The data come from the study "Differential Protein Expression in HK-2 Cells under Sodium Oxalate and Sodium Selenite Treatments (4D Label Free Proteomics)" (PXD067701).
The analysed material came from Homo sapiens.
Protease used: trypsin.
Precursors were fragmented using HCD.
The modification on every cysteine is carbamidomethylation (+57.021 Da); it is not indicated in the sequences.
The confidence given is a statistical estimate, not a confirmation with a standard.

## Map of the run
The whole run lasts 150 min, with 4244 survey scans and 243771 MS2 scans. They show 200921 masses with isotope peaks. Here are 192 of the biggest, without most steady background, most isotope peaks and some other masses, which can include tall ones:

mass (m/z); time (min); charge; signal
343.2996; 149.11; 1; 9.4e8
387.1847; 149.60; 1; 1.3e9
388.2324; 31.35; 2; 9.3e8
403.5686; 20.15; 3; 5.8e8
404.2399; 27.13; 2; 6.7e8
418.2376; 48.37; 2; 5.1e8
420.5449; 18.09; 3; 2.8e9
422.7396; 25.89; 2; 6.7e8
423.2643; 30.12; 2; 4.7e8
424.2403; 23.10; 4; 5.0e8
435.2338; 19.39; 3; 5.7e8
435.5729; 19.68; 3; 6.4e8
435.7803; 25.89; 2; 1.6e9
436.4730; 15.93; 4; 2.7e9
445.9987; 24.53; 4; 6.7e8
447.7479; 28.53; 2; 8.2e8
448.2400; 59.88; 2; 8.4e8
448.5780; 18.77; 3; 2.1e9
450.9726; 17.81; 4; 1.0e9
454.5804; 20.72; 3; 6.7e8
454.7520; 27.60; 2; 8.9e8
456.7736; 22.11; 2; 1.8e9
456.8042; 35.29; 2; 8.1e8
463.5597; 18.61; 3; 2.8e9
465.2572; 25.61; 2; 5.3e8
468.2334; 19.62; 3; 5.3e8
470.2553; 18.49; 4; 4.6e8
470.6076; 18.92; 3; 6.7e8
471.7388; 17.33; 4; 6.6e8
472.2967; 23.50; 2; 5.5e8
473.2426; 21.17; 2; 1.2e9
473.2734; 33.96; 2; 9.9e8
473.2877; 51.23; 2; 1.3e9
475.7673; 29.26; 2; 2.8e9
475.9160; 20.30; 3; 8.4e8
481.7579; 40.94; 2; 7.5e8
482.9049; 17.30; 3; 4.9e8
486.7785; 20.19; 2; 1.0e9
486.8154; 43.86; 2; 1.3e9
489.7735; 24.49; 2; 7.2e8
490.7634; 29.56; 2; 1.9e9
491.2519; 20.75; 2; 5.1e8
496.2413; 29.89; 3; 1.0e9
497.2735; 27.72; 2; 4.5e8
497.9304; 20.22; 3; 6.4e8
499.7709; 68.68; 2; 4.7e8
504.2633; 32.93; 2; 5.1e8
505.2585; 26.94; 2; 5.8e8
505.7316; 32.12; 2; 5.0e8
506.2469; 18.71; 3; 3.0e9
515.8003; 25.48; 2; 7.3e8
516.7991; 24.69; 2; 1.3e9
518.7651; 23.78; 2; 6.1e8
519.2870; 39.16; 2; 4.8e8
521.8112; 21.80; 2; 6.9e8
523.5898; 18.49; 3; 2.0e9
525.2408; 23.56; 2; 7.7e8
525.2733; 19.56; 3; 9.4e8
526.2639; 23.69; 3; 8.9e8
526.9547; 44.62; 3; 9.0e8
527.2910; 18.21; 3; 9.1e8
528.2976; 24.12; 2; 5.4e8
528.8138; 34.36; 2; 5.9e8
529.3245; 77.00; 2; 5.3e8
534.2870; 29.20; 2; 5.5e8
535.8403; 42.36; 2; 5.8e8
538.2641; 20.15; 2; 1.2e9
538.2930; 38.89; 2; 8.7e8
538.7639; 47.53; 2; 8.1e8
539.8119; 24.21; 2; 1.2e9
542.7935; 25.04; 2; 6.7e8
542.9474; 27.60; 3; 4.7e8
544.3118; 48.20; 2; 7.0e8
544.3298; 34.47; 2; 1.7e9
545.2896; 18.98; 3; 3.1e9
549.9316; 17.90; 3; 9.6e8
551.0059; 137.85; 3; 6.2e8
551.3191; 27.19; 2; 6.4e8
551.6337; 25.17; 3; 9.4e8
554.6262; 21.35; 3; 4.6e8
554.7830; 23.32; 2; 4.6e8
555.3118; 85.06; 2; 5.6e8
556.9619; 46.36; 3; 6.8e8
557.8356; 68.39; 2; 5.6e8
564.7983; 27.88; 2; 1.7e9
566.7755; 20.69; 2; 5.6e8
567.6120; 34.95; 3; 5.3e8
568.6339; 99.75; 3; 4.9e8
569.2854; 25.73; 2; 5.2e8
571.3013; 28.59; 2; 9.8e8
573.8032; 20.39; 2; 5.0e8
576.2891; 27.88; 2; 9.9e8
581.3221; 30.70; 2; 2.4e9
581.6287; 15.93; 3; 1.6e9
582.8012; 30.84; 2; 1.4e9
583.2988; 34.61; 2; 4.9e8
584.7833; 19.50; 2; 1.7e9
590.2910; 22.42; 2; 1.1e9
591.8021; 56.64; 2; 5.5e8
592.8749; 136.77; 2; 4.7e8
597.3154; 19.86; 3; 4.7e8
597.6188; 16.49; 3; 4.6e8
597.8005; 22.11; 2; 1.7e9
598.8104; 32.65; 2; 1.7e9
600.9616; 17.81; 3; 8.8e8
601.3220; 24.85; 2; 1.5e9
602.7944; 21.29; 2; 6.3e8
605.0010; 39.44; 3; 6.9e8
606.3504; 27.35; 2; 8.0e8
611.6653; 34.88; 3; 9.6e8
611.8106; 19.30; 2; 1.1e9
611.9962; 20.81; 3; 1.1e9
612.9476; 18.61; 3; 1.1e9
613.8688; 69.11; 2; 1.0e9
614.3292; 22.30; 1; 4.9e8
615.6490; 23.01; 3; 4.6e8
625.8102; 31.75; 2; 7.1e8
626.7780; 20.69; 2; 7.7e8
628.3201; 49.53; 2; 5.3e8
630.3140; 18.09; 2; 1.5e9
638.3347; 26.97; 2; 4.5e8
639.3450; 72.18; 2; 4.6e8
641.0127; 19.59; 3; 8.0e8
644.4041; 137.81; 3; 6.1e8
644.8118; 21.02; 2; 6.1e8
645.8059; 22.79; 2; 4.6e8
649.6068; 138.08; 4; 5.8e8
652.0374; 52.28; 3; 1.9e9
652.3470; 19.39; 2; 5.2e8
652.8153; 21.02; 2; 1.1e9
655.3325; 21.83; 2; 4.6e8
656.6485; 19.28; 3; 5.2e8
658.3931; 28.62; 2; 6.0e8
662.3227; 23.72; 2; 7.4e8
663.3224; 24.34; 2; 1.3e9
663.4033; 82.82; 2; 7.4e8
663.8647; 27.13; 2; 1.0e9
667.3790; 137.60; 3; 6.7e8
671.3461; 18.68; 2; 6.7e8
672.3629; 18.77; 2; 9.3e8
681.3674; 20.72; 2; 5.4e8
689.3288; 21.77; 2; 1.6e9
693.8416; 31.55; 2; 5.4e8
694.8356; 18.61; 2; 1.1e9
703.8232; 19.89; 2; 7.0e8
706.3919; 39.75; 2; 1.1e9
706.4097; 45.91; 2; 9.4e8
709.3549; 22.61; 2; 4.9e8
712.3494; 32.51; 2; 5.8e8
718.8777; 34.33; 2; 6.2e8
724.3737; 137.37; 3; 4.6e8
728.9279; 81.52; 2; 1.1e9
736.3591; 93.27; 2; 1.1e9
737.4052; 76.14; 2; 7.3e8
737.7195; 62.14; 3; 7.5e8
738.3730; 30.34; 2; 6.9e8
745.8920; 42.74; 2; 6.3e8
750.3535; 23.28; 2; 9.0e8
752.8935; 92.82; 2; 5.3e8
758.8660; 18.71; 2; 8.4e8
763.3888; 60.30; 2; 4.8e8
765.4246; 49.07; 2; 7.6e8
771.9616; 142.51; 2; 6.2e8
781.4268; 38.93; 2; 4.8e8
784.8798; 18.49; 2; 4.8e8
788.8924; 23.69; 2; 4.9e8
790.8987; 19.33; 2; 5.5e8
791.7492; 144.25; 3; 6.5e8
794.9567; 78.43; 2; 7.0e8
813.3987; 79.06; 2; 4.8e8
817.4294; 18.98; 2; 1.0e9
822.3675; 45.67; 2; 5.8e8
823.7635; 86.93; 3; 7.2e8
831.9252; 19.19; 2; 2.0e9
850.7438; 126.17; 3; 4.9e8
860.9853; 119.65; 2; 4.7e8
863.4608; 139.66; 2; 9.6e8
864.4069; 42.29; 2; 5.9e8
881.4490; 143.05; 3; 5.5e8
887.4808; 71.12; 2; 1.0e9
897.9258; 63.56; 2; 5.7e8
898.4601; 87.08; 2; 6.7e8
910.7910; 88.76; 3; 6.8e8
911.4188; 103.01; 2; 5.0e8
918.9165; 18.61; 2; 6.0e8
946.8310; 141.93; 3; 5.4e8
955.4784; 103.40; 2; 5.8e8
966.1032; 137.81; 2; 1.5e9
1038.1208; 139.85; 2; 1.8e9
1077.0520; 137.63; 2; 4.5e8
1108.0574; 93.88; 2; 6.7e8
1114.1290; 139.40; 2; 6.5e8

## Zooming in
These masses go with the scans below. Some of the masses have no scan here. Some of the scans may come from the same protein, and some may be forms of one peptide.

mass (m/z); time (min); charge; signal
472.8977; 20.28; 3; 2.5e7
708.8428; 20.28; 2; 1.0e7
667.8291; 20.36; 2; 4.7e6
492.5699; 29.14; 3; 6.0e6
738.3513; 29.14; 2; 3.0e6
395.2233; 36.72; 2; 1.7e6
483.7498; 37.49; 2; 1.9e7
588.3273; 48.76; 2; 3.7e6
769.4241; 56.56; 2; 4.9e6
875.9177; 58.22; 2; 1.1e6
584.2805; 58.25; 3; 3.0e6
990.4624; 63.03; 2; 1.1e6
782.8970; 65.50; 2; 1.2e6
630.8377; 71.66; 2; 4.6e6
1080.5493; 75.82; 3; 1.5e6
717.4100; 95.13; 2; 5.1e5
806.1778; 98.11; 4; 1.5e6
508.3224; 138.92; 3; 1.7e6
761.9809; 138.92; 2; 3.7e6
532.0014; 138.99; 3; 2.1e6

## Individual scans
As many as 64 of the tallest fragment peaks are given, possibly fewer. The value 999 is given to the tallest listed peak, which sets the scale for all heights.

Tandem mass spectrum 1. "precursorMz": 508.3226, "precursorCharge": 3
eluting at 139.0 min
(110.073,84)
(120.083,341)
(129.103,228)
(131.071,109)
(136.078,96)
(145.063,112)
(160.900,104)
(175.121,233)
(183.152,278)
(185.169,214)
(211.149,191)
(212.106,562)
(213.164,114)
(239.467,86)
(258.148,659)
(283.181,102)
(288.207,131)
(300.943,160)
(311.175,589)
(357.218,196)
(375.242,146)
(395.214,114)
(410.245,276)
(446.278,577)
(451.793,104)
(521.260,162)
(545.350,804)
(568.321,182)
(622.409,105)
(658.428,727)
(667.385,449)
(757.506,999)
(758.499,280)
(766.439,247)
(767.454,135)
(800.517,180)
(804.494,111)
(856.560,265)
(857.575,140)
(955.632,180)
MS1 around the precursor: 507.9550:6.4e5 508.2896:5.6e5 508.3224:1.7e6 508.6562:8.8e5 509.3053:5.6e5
Peak annotations:
m/z 175.121: y1
m/z 375.242: y3
m/z 446.278: y4
m/z 545.350: y5
m/z 658.428: y6
m/z 757.506: y7
m/z 856.560: y8
m/z 955.632: y9
m/z 145.063: b2
m/z 258.148: b3
m/z 357.218: b4
m/z 568.321: b6
m/z 667.385: b7
m/z 766.439: b8
m/z 185.169: int. LV-CO
m/z 212.106: int. PN
m/z 213.164: int. LV
m/z 311.175: int. VPN
m/z 410.245: int. VPNV
Candidate sequences:
* SGLVPNVVVLVATVR, very high, 99%
Source protein: Monofunctional C1-tetrahydrofolate synthase, mitochondrial (MTHFD1L, Q6UB35)

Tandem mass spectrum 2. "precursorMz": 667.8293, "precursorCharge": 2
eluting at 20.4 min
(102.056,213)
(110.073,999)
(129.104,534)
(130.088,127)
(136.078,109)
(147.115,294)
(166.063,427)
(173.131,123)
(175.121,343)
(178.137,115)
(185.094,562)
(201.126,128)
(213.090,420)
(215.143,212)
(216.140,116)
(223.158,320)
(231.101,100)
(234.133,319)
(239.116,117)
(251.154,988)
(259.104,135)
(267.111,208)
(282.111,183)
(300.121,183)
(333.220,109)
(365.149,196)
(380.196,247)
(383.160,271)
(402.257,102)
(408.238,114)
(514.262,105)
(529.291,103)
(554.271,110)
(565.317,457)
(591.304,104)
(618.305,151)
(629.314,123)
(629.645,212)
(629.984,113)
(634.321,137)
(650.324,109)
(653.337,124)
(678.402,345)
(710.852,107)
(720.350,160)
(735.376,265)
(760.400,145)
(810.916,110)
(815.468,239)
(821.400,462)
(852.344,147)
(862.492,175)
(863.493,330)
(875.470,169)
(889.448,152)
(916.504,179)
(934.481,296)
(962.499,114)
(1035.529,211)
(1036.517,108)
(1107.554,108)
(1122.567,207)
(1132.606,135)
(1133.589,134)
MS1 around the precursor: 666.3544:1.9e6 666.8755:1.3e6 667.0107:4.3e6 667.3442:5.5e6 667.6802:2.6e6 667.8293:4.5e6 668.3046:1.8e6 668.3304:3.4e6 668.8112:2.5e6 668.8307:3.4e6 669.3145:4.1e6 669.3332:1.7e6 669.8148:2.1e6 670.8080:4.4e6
Peak annotations:
m/z 147.115: y1
m/z 333.220: y3
m/z 591.304: y5
m/z 720.350: y6
m/z 821.400: y7
m/z 934.481: y8
m/z 1035.529: y9
m/z 1122.567: y10
m/z 213.090: b2
m/z 300.121: b3
m/z 514.262: b5
m/z 129.104: y1-H2O
m/z 130.088: y1-NH3
m/z 216.140: y2-H2O
m/z 282.111: b3-H2O
m/z 383.160: b4-H2O
m/z 185.094: a2
m/z 102.056: Imm-E
Candidate sequences:
* DPSTLTEEEVSK, very high, 99%
Source protein: Monofunctional C1-tetrahydrofolate synthase, mitochondrial (MTHFD1L, Q6UB35)

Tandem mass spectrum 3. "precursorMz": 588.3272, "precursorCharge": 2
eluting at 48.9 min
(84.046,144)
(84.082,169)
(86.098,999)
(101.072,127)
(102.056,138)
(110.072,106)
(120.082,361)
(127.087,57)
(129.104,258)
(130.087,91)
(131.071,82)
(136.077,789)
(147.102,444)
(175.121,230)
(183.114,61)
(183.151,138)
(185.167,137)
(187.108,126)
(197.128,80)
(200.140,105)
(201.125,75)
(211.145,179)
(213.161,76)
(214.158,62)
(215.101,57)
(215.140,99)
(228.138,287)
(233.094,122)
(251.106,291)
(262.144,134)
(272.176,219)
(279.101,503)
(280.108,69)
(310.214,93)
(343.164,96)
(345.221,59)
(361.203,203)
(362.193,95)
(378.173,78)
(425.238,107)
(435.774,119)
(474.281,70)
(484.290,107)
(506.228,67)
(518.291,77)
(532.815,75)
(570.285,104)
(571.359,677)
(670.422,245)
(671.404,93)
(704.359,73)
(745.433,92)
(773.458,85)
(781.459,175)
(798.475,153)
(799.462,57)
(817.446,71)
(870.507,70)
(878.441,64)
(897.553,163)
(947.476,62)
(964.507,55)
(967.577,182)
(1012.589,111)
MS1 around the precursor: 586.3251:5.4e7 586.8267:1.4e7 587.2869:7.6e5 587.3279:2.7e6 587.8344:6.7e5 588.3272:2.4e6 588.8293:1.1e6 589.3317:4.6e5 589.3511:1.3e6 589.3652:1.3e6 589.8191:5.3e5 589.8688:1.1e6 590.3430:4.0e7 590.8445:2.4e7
Peak annotations:
m/z 262.144: y2
m/z 361.203: y3
m/z 571.359: y5
m/z 670.422: y6
m/z 798.475: y7
m/z 897.553: y8
m/z 1012.589: y9
m/z 279.101: b2
m/z 378.173: b3
m/z 506.228: b4
m/z 129.104: y1-H2O
m/z 130.087: y1-NH3
m/z 781.459: y7-NH3
m/z 251.106: a2
m/z 310.214: int. VPI
m/z 343.164: int. DVQ
m/z 84.046: Imm-Q-NH3
m/z 84.082: Imm-K-NH3
m/z 86.098: Imm-L/I
m/z 101.072: Imm-Q
m/z 136.077: Imm-Y
Candidate sequences:
* YDVQVPIVDK, very high, 99%
Source protein: Monofunctional C1-tetrahydrofolate synthase, mitochondrial (MTHFD1L, Q6UB35)

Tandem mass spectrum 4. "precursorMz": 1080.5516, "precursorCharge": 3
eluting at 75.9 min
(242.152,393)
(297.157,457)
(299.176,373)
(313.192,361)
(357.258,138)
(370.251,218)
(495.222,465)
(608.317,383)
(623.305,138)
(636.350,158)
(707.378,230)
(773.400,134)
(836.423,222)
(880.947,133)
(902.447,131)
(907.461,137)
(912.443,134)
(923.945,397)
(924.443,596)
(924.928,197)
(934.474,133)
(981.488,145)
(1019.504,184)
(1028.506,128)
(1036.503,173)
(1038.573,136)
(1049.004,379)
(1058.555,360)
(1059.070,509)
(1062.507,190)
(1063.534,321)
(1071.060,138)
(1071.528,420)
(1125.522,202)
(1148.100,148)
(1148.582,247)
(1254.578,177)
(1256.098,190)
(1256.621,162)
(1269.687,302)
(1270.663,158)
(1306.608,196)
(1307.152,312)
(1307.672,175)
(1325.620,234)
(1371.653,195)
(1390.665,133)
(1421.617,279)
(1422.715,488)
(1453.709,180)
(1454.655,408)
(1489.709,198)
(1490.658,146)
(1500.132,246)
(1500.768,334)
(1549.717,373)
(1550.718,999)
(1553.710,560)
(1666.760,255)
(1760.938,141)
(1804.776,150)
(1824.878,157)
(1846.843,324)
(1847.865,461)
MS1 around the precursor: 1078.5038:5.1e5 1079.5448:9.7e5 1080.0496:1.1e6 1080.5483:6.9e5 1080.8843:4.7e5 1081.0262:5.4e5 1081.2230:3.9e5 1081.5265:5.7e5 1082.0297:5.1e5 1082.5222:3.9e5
Peak annotations:
m/z 636.350: y5
m/z 773.400: y6
m/z 1058.555: y9
m/z 1269.687: y11
m/z 912.443: y15 2+
m/z 1256.098: y22 2+
m/z 242.152: b2
m/z 299.176: b3
m/z 1028.506: b10-H2O
Candidate sequences:
* LQGVTETTDTSALVHWCAPNSVVHGYQIR, high, 90%
Source protein: Leucine-rich repeat neuronal protein 4 (LRRN4, Q8WUT4)

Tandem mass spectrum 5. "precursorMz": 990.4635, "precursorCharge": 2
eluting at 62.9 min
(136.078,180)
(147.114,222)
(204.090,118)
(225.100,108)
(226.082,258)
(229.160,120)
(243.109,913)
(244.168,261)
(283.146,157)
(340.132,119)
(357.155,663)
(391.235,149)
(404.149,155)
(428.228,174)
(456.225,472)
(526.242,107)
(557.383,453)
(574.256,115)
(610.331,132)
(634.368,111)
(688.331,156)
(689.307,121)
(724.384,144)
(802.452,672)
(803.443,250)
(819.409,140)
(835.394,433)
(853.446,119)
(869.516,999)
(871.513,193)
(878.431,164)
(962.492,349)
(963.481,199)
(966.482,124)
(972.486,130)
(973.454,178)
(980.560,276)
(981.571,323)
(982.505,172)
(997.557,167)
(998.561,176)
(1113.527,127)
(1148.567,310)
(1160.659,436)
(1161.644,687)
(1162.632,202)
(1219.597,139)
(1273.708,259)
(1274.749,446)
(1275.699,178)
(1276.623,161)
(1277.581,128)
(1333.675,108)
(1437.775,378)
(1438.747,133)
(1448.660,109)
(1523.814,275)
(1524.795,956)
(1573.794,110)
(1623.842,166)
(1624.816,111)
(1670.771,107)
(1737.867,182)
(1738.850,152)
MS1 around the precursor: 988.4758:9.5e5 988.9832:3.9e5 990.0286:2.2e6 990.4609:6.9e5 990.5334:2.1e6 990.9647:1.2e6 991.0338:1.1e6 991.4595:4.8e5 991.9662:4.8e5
Peak annotations:
m/z 147.114: y1
m/z 244.168: y2
m/z 391.235: y3
m/z 634.368: y6
m/z 802.452: y8
m/z 962.492: y9
m/z 1148.567: y10
m/z 1219.597: y11
m/z 1276.623: y12
m/z 1448.660: y14
Candidate sequences:
* LESSDGDGAWCPAGSVFPK, very high, 99%
Source protein: Epithelial discoidin domain-containing receptor 1 (DDR1, Q08345)

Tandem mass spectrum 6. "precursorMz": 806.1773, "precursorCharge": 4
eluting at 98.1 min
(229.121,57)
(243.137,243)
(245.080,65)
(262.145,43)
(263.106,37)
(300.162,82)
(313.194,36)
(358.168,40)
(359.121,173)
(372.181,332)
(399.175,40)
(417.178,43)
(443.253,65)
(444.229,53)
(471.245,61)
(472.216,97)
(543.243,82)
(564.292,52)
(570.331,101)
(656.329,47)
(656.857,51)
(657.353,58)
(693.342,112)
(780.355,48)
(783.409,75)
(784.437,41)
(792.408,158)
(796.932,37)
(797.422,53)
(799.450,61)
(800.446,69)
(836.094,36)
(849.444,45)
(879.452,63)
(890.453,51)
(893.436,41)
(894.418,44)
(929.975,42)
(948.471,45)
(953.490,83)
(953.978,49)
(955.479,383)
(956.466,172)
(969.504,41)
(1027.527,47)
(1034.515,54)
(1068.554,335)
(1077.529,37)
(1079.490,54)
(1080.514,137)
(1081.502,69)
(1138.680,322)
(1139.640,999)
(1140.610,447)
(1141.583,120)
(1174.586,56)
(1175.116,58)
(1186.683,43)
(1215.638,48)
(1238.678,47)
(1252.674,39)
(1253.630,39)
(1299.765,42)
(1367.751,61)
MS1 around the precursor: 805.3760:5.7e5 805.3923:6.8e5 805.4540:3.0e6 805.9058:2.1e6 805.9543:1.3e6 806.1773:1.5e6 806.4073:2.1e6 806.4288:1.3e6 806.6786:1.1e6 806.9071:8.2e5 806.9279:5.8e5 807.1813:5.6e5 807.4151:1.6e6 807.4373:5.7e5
Peak annotations:
m/z 262.145: y2
m/z 890.453: y9
m/z 1027.527: y10
m/z 849.444: y17 2+
m/z 953.490: y19 2+
m/z 783.409: y23 3+
m/z 1253.630: y25 2+
m/z 836.094: y25 3+
Candidate sequences:
* LMQTLEGTPVFVHAGPFANIAHGNSSVLADK, very low, 35%
Source protein: Monofunctional C1-tetrahydrofolate synthase, mitochondrial (MTHFD1L, Q6UB35), if the peptide is right

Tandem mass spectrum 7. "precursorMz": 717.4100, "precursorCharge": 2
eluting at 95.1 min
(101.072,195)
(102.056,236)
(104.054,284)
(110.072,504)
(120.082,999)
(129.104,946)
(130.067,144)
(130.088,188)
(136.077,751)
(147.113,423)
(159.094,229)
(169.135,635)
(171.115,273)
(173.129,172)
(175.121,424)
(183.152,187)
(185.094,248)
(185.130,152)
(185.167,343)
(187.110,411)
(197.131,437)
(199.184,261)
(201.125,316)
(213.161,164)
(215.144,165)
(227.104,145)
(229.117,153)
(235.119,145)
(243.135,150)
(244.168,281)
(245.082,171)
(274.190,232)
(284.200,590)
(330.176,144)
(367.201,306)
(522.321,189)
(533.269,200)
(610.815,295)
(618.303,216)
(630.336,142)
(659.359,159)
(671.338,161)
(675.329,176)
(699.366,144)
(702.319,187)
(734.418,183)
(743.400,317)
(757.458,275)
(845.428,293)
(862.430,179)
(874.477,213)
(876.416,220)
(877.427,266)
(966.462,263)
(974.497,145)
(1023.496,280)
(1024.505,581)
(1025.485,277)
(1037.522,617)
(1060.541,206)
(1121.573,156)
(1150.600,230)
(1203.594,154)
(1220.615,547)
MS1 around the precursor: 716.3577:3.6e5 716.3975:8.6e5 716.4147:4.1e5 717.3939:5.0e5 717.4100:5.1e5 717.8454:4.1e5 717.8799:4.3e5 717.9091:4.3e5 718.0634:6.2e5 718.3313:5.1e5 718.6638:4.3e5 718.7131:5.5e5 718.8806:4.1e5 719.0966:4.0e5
Peak annotations:
m/z 147.113: y1
m/z 367.201: y3
m/z 966.462: y8
m/z 1037.522: y9
m/z 1150.600: y10
m/z 171.115: b2
m/z 284.200: b3
m/z 129.104: y1-H2O
m/z 130.088: y1-NH3
m/z 187.110: y2-NH3
m/z 102.056: Imm-E
m/z 136.077: Imm-Y
Candidate sequences:
* IGLLADEIEIYGK, very high, 99%
Source protein: Monofunctional C1-tetrahydrofolate synthase, mitochondrial (MTHFD1L, Q6UB35)

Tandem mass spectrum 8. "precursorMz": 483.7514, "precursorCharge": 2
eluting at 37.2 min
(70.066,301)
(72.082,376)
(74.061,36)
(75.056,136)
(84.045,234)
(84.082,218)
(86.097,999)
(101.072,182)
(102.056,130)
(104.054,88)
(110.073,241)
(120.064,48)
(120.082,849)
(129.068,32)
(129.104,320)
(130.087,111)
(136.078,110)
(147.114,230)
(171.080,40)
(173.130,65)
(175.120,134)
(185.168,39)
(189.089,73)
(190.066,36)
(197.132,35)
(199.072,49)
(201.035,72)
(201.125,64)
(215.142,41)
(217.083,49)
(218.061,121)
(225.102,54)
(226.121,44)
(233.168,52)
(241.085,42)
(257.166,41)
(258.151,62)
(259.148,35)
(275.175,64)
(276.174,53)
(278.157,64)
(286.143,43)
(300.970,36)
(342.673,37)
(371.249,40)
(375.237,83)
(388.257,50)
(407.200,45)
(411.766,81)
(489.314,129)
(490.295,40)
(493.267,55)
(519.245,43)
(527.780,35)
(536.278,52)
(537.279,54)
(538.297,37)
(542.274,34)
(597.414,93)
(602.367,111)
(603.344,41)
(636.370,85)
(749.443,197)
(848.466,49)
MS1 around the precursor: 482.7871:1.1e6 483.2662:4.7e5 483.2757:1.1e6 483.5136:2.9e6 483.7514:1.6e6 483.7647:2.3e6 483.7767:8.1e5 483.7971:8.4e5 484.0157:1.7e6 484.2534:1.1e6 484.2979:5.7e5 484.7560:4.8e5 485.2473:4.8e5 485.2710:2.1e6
Peak annotations:
m/z 175.120: y1
m/z 375.237: y3
m/z 602.367: y5
m/z 749.443: y6
m/z 218.061: b2
m/z 190.066: a2
m/z 86.097: Imm-L/I
m/z 120.082: Imm-F
Candidate sequences:
* GCFNLSIR, low, 50%
Source protein: Histone deacetylase 3 (HDAC3, O15379), if the peptide is right

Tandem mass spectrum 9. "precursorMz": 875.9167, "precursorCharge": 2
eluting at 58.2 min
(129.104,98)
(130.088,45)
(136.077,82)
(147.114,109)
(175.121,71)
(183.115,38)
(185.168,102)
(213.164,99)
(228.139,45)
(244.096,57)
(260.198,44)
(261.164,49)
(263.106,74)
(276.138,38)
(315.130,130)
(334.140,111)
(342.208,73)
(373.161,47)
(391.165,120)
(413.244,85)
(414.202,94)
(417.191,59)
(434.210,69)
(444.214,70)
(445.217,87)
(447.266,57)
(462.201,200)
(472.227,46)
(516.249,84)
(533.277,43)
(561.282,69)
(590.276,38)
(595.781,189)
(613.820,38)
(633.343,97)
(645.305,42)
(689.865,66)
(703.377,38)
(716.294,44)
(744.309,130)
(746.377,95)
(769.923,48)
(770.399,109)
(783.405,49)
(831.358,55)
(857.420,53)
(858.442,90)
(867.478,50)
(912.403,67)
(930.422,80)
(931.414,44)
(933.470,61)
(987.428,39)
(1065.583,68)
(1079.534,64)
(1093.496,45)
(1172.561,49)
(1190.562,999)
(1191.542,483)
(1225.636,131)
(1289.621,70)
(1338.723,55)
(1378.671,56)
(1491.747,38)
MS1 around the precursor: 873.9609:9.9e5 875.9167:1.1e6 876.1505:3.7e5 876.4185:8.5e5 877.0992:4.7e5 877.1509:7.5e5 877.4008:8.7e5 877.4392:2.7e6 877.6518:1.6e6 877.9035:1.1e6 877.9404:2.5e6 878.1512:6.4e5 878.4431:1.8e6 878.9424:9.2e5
Peak annotations:
m/z 147.114: y1
m/z 447.266: y5
m/z 633.343: y6
m/z 770.399: y7
m/z 933.470: y8
m/z 1093.496: y9
m/z 1190.562: y10
m/z 595.781: y10 2+
m/z 1289.621: y11
m/z 645.305: y11 2+
m/z 276.138: b3
m/z 391.165: b4
m/z 462.201: b5
m/z 129.104: y1-H2O
m/z 130.088: y1-NH3
m/z 434.210: a5
m/z 334.140: int. AFD
m/z 136.077: Imm-Y
Candidate sequences:
* GAFDAVPCYHWSVGGK, very high, 99%
Source protein: Monofunctional C1-tetrahydrofolate synthase, mitochondrial (MTHFD1L, Q6UB35)

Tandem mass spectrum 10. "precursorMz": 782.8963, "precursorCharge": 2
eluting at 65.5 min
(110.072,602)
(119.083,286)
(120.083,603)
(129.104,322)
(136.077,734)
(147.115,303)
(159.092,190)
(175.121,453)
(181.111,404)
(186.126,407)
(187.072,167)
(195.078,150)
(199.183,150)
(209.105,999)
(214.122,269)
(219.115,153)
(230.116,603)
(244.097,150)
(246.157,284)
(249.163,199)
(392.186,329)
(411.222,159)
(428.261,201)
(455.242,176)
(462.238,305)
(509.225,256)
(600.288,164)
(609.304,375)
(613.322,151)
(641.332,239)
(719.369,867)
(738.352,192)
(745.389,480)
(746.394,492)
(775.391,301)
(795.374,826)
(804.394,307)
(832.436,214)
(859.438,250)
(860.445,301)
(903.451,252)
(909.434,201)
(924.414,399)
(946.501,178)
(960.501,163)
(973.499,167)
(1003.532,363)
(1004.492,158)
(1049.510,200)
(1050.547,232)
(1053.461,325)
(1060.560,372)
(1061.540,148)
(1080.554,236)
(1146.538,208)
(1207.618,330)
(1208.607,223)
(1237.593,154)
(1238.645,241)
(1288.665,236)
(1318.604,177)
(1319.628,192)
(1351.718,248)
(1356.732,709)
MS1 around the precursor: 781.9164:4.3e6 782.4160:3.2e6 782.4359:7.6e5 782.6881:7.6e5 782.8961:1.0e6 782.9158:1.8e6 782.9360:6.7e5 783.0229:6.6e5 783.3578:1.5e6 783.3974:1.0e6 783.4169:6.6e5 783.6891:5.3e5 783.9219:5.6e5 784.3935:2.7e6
Peak annotations:
m/z 147.115: y1
m/z 509.225: y4
m/z 719.369: y6
m/z 832.436: y7
m/z 946.501: y8
m/z 1003.532: y9
m/z 1207.618: y11
m/z 230.116: b2
m/z 129.104: y1-H2O
m/z 120.083: Imm-F
Candidate sequences:
* TQQGFGNLPICMAK, very high, 99%
Source protein: Monofunctional C1-tetrahydrofolate synthase, mitochondrial (MTHFD1L, Q6UB35)

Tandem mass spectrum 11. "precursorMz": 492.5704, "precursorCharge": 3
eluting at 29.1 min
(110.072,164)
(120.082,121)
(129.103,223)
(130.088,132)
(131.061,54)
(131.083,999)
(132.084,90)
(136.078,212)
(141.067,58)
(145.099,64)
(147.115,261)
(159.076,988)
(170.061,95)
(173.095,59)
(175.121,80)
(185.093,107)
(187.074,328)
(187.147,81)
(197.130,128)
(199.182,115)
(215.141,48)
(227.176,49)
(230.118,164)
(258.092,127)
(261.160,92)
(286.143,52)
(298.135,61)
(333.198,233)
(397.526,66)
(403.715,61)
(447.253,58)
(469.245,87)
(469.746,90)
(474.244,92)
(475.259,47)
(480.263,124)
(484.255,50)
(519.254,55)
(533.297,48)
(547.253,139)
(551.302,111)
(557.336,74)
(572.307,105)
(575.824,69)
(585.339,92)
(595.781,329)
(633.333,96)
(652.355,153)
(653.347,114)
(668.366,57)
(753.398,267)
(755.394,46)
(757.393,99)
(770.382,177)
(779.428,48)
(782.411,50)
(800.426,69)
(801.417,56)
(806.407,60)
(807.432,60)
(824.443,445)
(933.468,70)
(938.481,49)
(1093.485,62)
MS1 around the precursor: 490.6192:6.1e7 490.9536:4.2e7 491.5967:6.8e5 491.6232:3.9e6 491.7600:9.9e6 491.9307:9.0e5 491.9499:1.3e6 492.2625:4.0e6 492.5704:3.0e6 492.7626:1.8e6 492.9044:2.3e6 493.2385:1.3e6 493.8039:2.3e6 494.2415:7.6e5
Compared with scan 9, the neutral mass is about 275.13 Da lighter. Recurring here: that scan's y1, y6, y8, y9 and y10 2+. Moved by the same mass: that scan's b5 to 187.074 (b2 here).
Peak annotations:
m/z 147.115: y1
m/z 261.160: y3
m/z 131.083: y3 2+
m/z 447.253: y5
m/z 633.333: y6
m/z 933.468: y8
m/z 1093.485: y9
m/z 547.253: y9 2+
m/z 595.781: y10 2+
m/z 397.526: y10 3+
m/z 187.074: b2
m/z 286.143: b3
m/z 129.103: y1-H2O
m/z 130.088: y1-NH3
m/z 159.076: a2
m/z 197.130: int. VP
m/z 258.092: int. PC
m/z 110.072: Imm-H
m/z 136.078: Imm-Y
Candidate sequences:
* DAVPCYHWSVGGK, very high, 99%
Source protein: Monofunctional C1-tetrahydrofolate synthase, mitochondrial (MTHFD1L, Q6UB35)

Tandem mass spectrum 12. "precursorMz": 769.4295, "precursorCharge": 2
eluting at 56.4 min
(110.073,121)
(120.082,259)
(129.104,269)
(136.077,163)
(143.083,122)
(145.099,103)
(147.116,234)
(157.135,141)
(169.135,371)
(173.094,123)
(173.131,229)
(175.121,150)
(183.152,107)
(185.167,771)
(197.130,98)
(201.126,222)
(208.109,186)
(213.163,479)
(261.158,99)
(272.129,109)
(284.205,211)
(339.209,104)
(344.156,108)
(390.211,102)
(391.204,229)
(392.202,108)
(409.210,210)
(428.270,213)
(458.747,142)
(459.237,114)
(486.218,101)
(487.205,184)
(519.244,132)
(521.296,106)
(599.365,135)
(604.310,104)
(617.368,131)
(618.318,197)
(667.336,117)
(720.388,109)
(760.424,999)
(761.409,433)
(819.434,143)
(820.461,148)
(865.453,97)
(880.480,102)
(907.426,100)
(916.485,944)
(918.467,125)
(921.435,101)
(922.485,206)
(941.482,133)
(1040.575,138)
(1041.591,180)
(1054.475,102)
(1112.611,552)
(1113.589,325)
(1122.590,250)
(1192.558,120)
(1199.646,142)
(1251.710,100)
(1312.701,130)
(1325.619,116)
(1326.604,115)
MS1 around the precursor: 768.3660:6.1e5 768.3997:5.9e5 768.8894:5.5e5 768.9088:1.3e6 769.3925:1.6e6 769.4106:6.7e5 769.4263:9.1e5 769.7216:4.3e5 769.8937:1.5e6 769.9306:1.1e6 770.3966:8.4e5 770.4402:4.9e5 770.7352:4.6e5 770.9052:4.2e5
Peak annotations:
m/z 175.121: y1
m/z 617.368: y5
m/z 819.434: y7
m/z 916.485: y8
m/z 458.747: y8 2+
m/z 1112.611: y10
m/z 1199.646: y11
m/z 339.209: b3
m/z 599.365: y5-H2O
m/z 208.109: b2-H2O
m/z 409.210: b4-NH3
m/z 760.424: parent-H2O 2+
Candidate sequences:
* QPLSPVPSDIEISR, very high, 99%
Source protein: Monofunctional C1-tetrahydrofolate synthase, mitochondrial (MTHFD1L, Q6UB35)

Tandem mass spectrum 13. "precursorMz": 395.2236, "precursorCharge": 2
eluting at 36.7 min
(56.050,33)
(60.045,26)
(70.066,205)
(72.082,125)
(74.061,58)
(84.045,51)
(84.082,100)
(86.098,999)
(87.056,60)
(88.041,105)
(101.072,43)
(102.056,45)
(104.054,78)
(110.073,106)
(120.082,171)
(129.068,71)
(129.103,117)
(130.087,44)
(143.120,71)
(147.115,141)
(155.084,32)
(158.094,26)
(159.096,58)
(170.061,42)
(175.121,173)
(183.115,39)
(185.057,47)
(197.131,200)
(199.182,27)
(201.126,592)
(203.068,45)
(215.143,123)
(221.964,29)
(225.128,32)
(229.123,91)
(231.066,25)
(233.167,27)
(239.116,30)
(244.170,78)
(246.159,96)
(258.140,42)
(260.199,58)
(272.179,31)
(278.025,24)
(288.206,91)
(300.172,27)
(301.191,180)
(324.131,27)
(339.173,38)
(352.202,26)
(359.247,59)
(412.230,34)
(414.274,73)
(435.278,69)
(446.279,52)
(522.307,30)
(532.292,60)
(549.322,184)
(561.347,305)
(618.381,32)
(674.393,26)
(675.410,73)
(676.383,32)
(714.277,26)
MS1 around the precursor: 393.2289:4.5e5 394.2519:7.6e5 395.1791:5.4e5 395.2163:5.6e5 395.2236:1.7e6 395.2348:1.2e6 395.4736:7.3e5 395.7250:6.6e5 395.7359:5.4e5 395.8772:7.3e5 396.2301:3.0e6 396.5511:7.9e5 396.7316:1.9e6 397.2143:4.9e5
Peak annotations: nothing assigned
Candidate sequences: unassigned

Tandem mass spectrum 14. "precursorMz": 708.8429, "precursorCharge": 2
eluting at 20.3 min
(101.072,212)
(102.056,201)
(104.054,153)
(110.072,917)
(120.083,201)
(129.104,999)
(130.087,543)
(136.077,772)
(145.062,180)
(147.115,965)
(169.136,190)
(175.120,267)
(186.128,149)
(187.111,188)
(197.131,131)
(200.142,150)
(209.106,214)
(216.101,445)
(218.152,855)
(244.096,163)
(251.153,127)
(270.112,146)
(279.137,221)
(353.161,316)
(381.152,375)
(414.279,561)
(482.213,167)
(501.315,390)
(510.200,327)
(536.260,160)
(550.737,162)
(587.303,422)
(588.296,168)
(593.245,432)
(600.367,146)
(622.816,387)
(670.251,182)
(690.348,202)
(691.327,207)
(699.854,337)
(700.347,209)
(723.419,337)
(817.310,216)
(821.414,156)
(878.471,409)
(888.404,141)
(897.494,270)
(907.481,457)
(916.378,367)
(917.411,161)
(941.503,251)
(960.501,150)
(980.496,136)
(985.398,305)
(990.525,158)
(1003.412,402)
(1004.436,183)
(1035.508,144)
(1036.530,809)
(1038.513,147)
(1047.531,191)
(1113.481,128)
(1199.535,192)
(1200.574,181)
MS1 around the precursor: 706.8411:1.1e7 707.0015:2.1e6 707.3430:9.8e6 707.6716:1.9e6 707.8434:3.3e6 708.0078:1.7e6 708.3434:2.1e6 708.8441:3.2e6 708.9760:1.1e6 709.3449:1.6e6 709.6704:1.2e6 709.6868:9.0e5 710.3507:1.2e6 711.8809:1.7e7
Peak annotations:
m/z 147.115: y1
m/z 218.152: y2
m/z 414.279: y4
m/z 501.315: y5
m/z 600.367: y6
m/z 907.481: y8
m/z 1036.530: y9
m/z 587.303: y10 2+
m/z 622.816: y11 2+
m/z 244.096: b3
m/z 381.152: b4
m/z 510.200: b5
m/z 817.310: b7
m/z 916.378: b8
m/z 1003.412: b9
m/z 550.737: b10 2+
m/z 1199.535: b11
m/z 129.104: y1-H2O
m/z 130.087: y1-NH3
m/z 200.142: y2-H2O
m/z 985.398: b9-H2O
m/z 145.062: a2
m/z 216.101: a3
m/z 353.161: a4
m/z 169.136: int. PV-CO
m/z 187.111: int. VS
m/z 197.131: int. PV
m/z 209.106: int. AH
m/z 102.056: Imm-E
m/z 110.072: Imm-H
m/z 120.083: Imm-F
Candidate sequences:
* GDAHECFVSPVAK, very high, 99%
Source protein: Monofunctional C1-tetrahydrofolate synthase, mitochondrial (MTHFD1L, Q6UB35)

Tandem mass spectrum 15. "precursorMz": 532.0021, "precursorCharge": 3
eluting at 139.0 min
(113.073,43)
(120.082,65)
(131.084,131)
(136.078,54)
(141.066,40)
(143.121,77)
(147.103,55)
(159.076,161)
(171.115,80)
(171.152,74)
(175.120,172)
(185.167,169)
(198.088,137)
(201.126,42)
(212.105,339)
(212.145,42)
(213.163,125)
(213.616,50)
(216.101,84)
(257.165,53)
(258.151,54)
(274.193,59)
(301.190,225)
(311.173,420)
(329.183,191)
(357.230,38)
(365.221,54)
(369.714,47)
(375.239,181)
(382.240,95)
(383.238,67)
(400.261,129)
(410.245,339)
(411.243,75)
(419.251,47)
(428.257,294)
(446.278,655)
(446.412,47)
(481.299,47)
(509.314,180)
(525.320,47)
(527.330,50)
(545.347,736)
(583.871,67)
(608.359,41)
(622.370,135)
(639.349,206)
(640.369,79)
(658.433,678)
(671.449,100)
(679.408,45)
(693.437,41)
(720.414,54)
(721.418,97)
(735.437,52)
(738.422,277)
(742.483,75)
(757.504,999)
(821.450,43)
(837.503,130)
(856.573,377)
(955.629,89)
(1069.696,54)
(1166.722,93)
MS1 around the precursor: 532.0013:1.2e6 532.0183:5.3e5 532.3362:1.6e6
Against scan 1, this peptide measures about 71.04 Da heavier. Recurring here: that scan's y1, y3, y4, y5, y6, y7, y8 and y9. Moved by the same mass: that scan's b2 to 216.101 (b3 here), b3 to 329.183 (b4 here), b4 to 428.257 (b5 here), b6 to 639.349 (b7 here), b7 to 738.422 (b8 here).
Peak annotations:
m/z 175.120: y1
m/z 274.193: y2
m/z 375.239: y3
m/z 446.278: y4
m/z 545.347: y5
m/z 658.433: y6
m/z 757.504: y7
m/z 856.573: y8
m/z 955.629: y9
m/z 1069.696: y10
m/z 1166.722: y11
m/z 583.871: y11 2+
m/z 159.076: b2
m/z 216.101: b3
m/z 329.183: b4
m/z 428.257: b5
m/z 639.349: b7
m/z 738.422: b8
m/z 837.503: b9
m/z 257.165: y2-NH3
m/z 357.230: y3-H2O
m/z 527.330: y5-H2O
m/z 141.066: b2-H2O
m/z 198.088: b3-H2O
m/z 311.173: b4-H2O
m/z 410.245: b5-H2O
m/z 720.414: b8-H2O
m/z 131.084: a2
m/z 301.190: a4
m/z 400.261: a5
m/z 143.121: int. GL-CO
m/z 171.115: int. GL
m/z 185.167: int. LV-CO
m/z 201.126: int. TV
m/z 212.105: int. PN
m/z 213.163: int. LV
m/z 509.314: int. PNVVV
Candidate sequences:
* ASGLVPNVVVLVATVR, very high, 99%
Source protein: Monofunctional C1-tetrahydrofolate synthase, mitochondrial (MTHFD1L, Q6UB35)

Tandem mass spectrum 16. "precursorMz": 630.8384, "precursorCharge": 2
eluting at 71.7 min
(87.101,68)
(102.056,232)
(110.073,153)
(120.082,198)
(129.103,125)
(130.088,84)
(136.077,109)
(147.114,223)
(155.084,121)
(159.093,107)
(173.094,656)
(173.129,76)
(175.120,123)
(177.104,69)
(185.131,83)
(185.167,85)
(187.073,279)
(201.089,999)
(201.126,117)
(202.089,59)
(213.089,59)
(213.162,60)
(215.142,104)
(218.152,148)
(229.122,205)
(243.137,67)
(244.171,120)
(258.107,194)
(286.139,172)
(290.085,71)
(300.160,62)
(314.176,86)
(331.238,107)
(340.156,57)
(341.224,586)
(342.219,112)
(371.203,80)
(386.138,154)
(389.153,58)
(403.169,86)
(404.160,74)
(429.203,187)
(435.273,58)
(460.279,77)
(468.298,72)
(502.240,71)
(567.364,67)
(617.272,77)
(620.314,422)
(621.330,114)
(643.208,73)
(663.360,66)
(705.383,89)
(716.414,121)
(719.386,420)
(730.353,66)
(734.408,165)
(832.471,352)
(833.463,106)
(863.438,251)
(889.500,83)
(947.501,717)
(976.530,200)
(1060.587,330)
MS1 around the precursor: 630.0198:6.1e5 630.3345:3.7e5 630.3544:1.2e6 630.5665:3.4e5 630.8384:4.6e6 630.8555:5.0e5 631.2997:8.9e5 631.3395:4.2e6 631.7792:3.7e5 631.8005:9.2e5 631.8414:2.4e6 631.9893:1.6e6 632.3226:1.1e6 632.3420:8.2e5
Peak annotations:
m/z 147.114: y1
m/z 218.152: y2
m/z 331.238: y3
m/z 460.279: y4
m/z 620.314: y5
m/z 719.386: y6
m/z 832.471: y7
m/z 947.501: y8
m/z 1060.587: y9
m/z 201.089: b2
m/z 314.176: b3
m/z 429.203: b4
m/z 129.103: y1-H2O
m/z 130.088: y1-NH3
m/z 201.126: y2-NH3
m/z 173.094: a2
m/z 185.131: int. LA
m/z 185.167: int. LV-CO
m/z 213.162: int. LV
m/z 215.142: int. EI-CO
m/z 229.122: int. ID
m/z 243.137: int. EI
m/z 290.085: int. CE
m/z 389.153: int. VCE
m/z 403.169: int. CEL
m/z 502.240: int. LVCE
m/z 102.056: Imm-E
Candidate sequences:
* AEIDLVCELAK, very high, 99%
Source protein: Monofunctional C1-tetrahydrofolate synthase, mitochondrial (MTHFD1L, Q6UB35)

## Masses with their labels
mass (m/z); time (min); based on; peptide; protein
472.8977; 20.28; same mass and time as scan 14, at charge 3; GDAHECFVSPVAK; MTHFD1L
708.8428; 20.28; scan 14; GDAHECFVSPVAK; MTHFD1L
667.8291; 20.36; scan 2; DPSTLTEEEVSK; MTHFD1L
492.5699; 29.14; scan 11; DAVPCYHWSVGGK; MTHFD1L
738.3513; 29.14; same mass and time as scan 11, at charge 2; DAVPCYHWSVGGK; MTHFD1L
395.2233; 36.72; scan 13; unknown; -
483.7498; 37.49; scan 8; GCFNLSIR (uncertain); HDAC3, if the peptide is right
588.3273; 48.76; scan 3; YDVQVPIVDK; MTHFD1L
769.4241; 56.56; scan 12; QPLSPVPSDIEISR; MTHFD1L
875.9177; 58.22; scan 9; GAFDAVPCYHWSVGGK; MTHFD1L
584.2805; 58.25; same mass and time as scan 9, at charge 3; GAFDAVPCYHWSVGGK; MTHFD1L
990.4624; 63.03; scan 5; LESSDGDGAWCPAGSVFPK; DDR1
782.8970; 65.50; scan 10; TQQGFGNLPICMAK; MTHFD1L
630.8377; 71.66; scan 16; AEIDLVCELAK; MTHFD1L
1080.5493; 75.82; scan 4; LQGVTETTDTSALVHWCAPNSVVHGYQIR; LRRN4
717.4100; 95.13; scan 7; IGLLADEIEIYGK; MTHFD1L
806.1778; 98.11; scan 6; LMQTLEGTPVFVHAGPFANIAHGNSSVLADK (only a guess); MTHFD1L, if the peptide is right
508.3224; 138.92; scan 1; SGLVPNVVVLVATVR; MTHFD1L
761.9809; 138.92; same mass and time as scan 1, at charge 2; SGLVPNVVVLVATVR; MTHFD1L
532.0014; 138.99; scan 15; ASGLVPNVVVLVATVR; MTHFD1L

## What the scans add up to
- Scans 1, 2, 3, 7, 9, 10, 11, 12, 14, 15 and 16: 11 peptides of Monofunctional C1-tetrahydrofolate synthase, mitochondrial (MTHFD1L, Q6UB35). These scans cover residues 193-205, 354-367, 381-393, 549-560, 730-745, 808-818, 821-836, 859-868 and 896-909 of its 978 residues. Scan 6 may belong here too.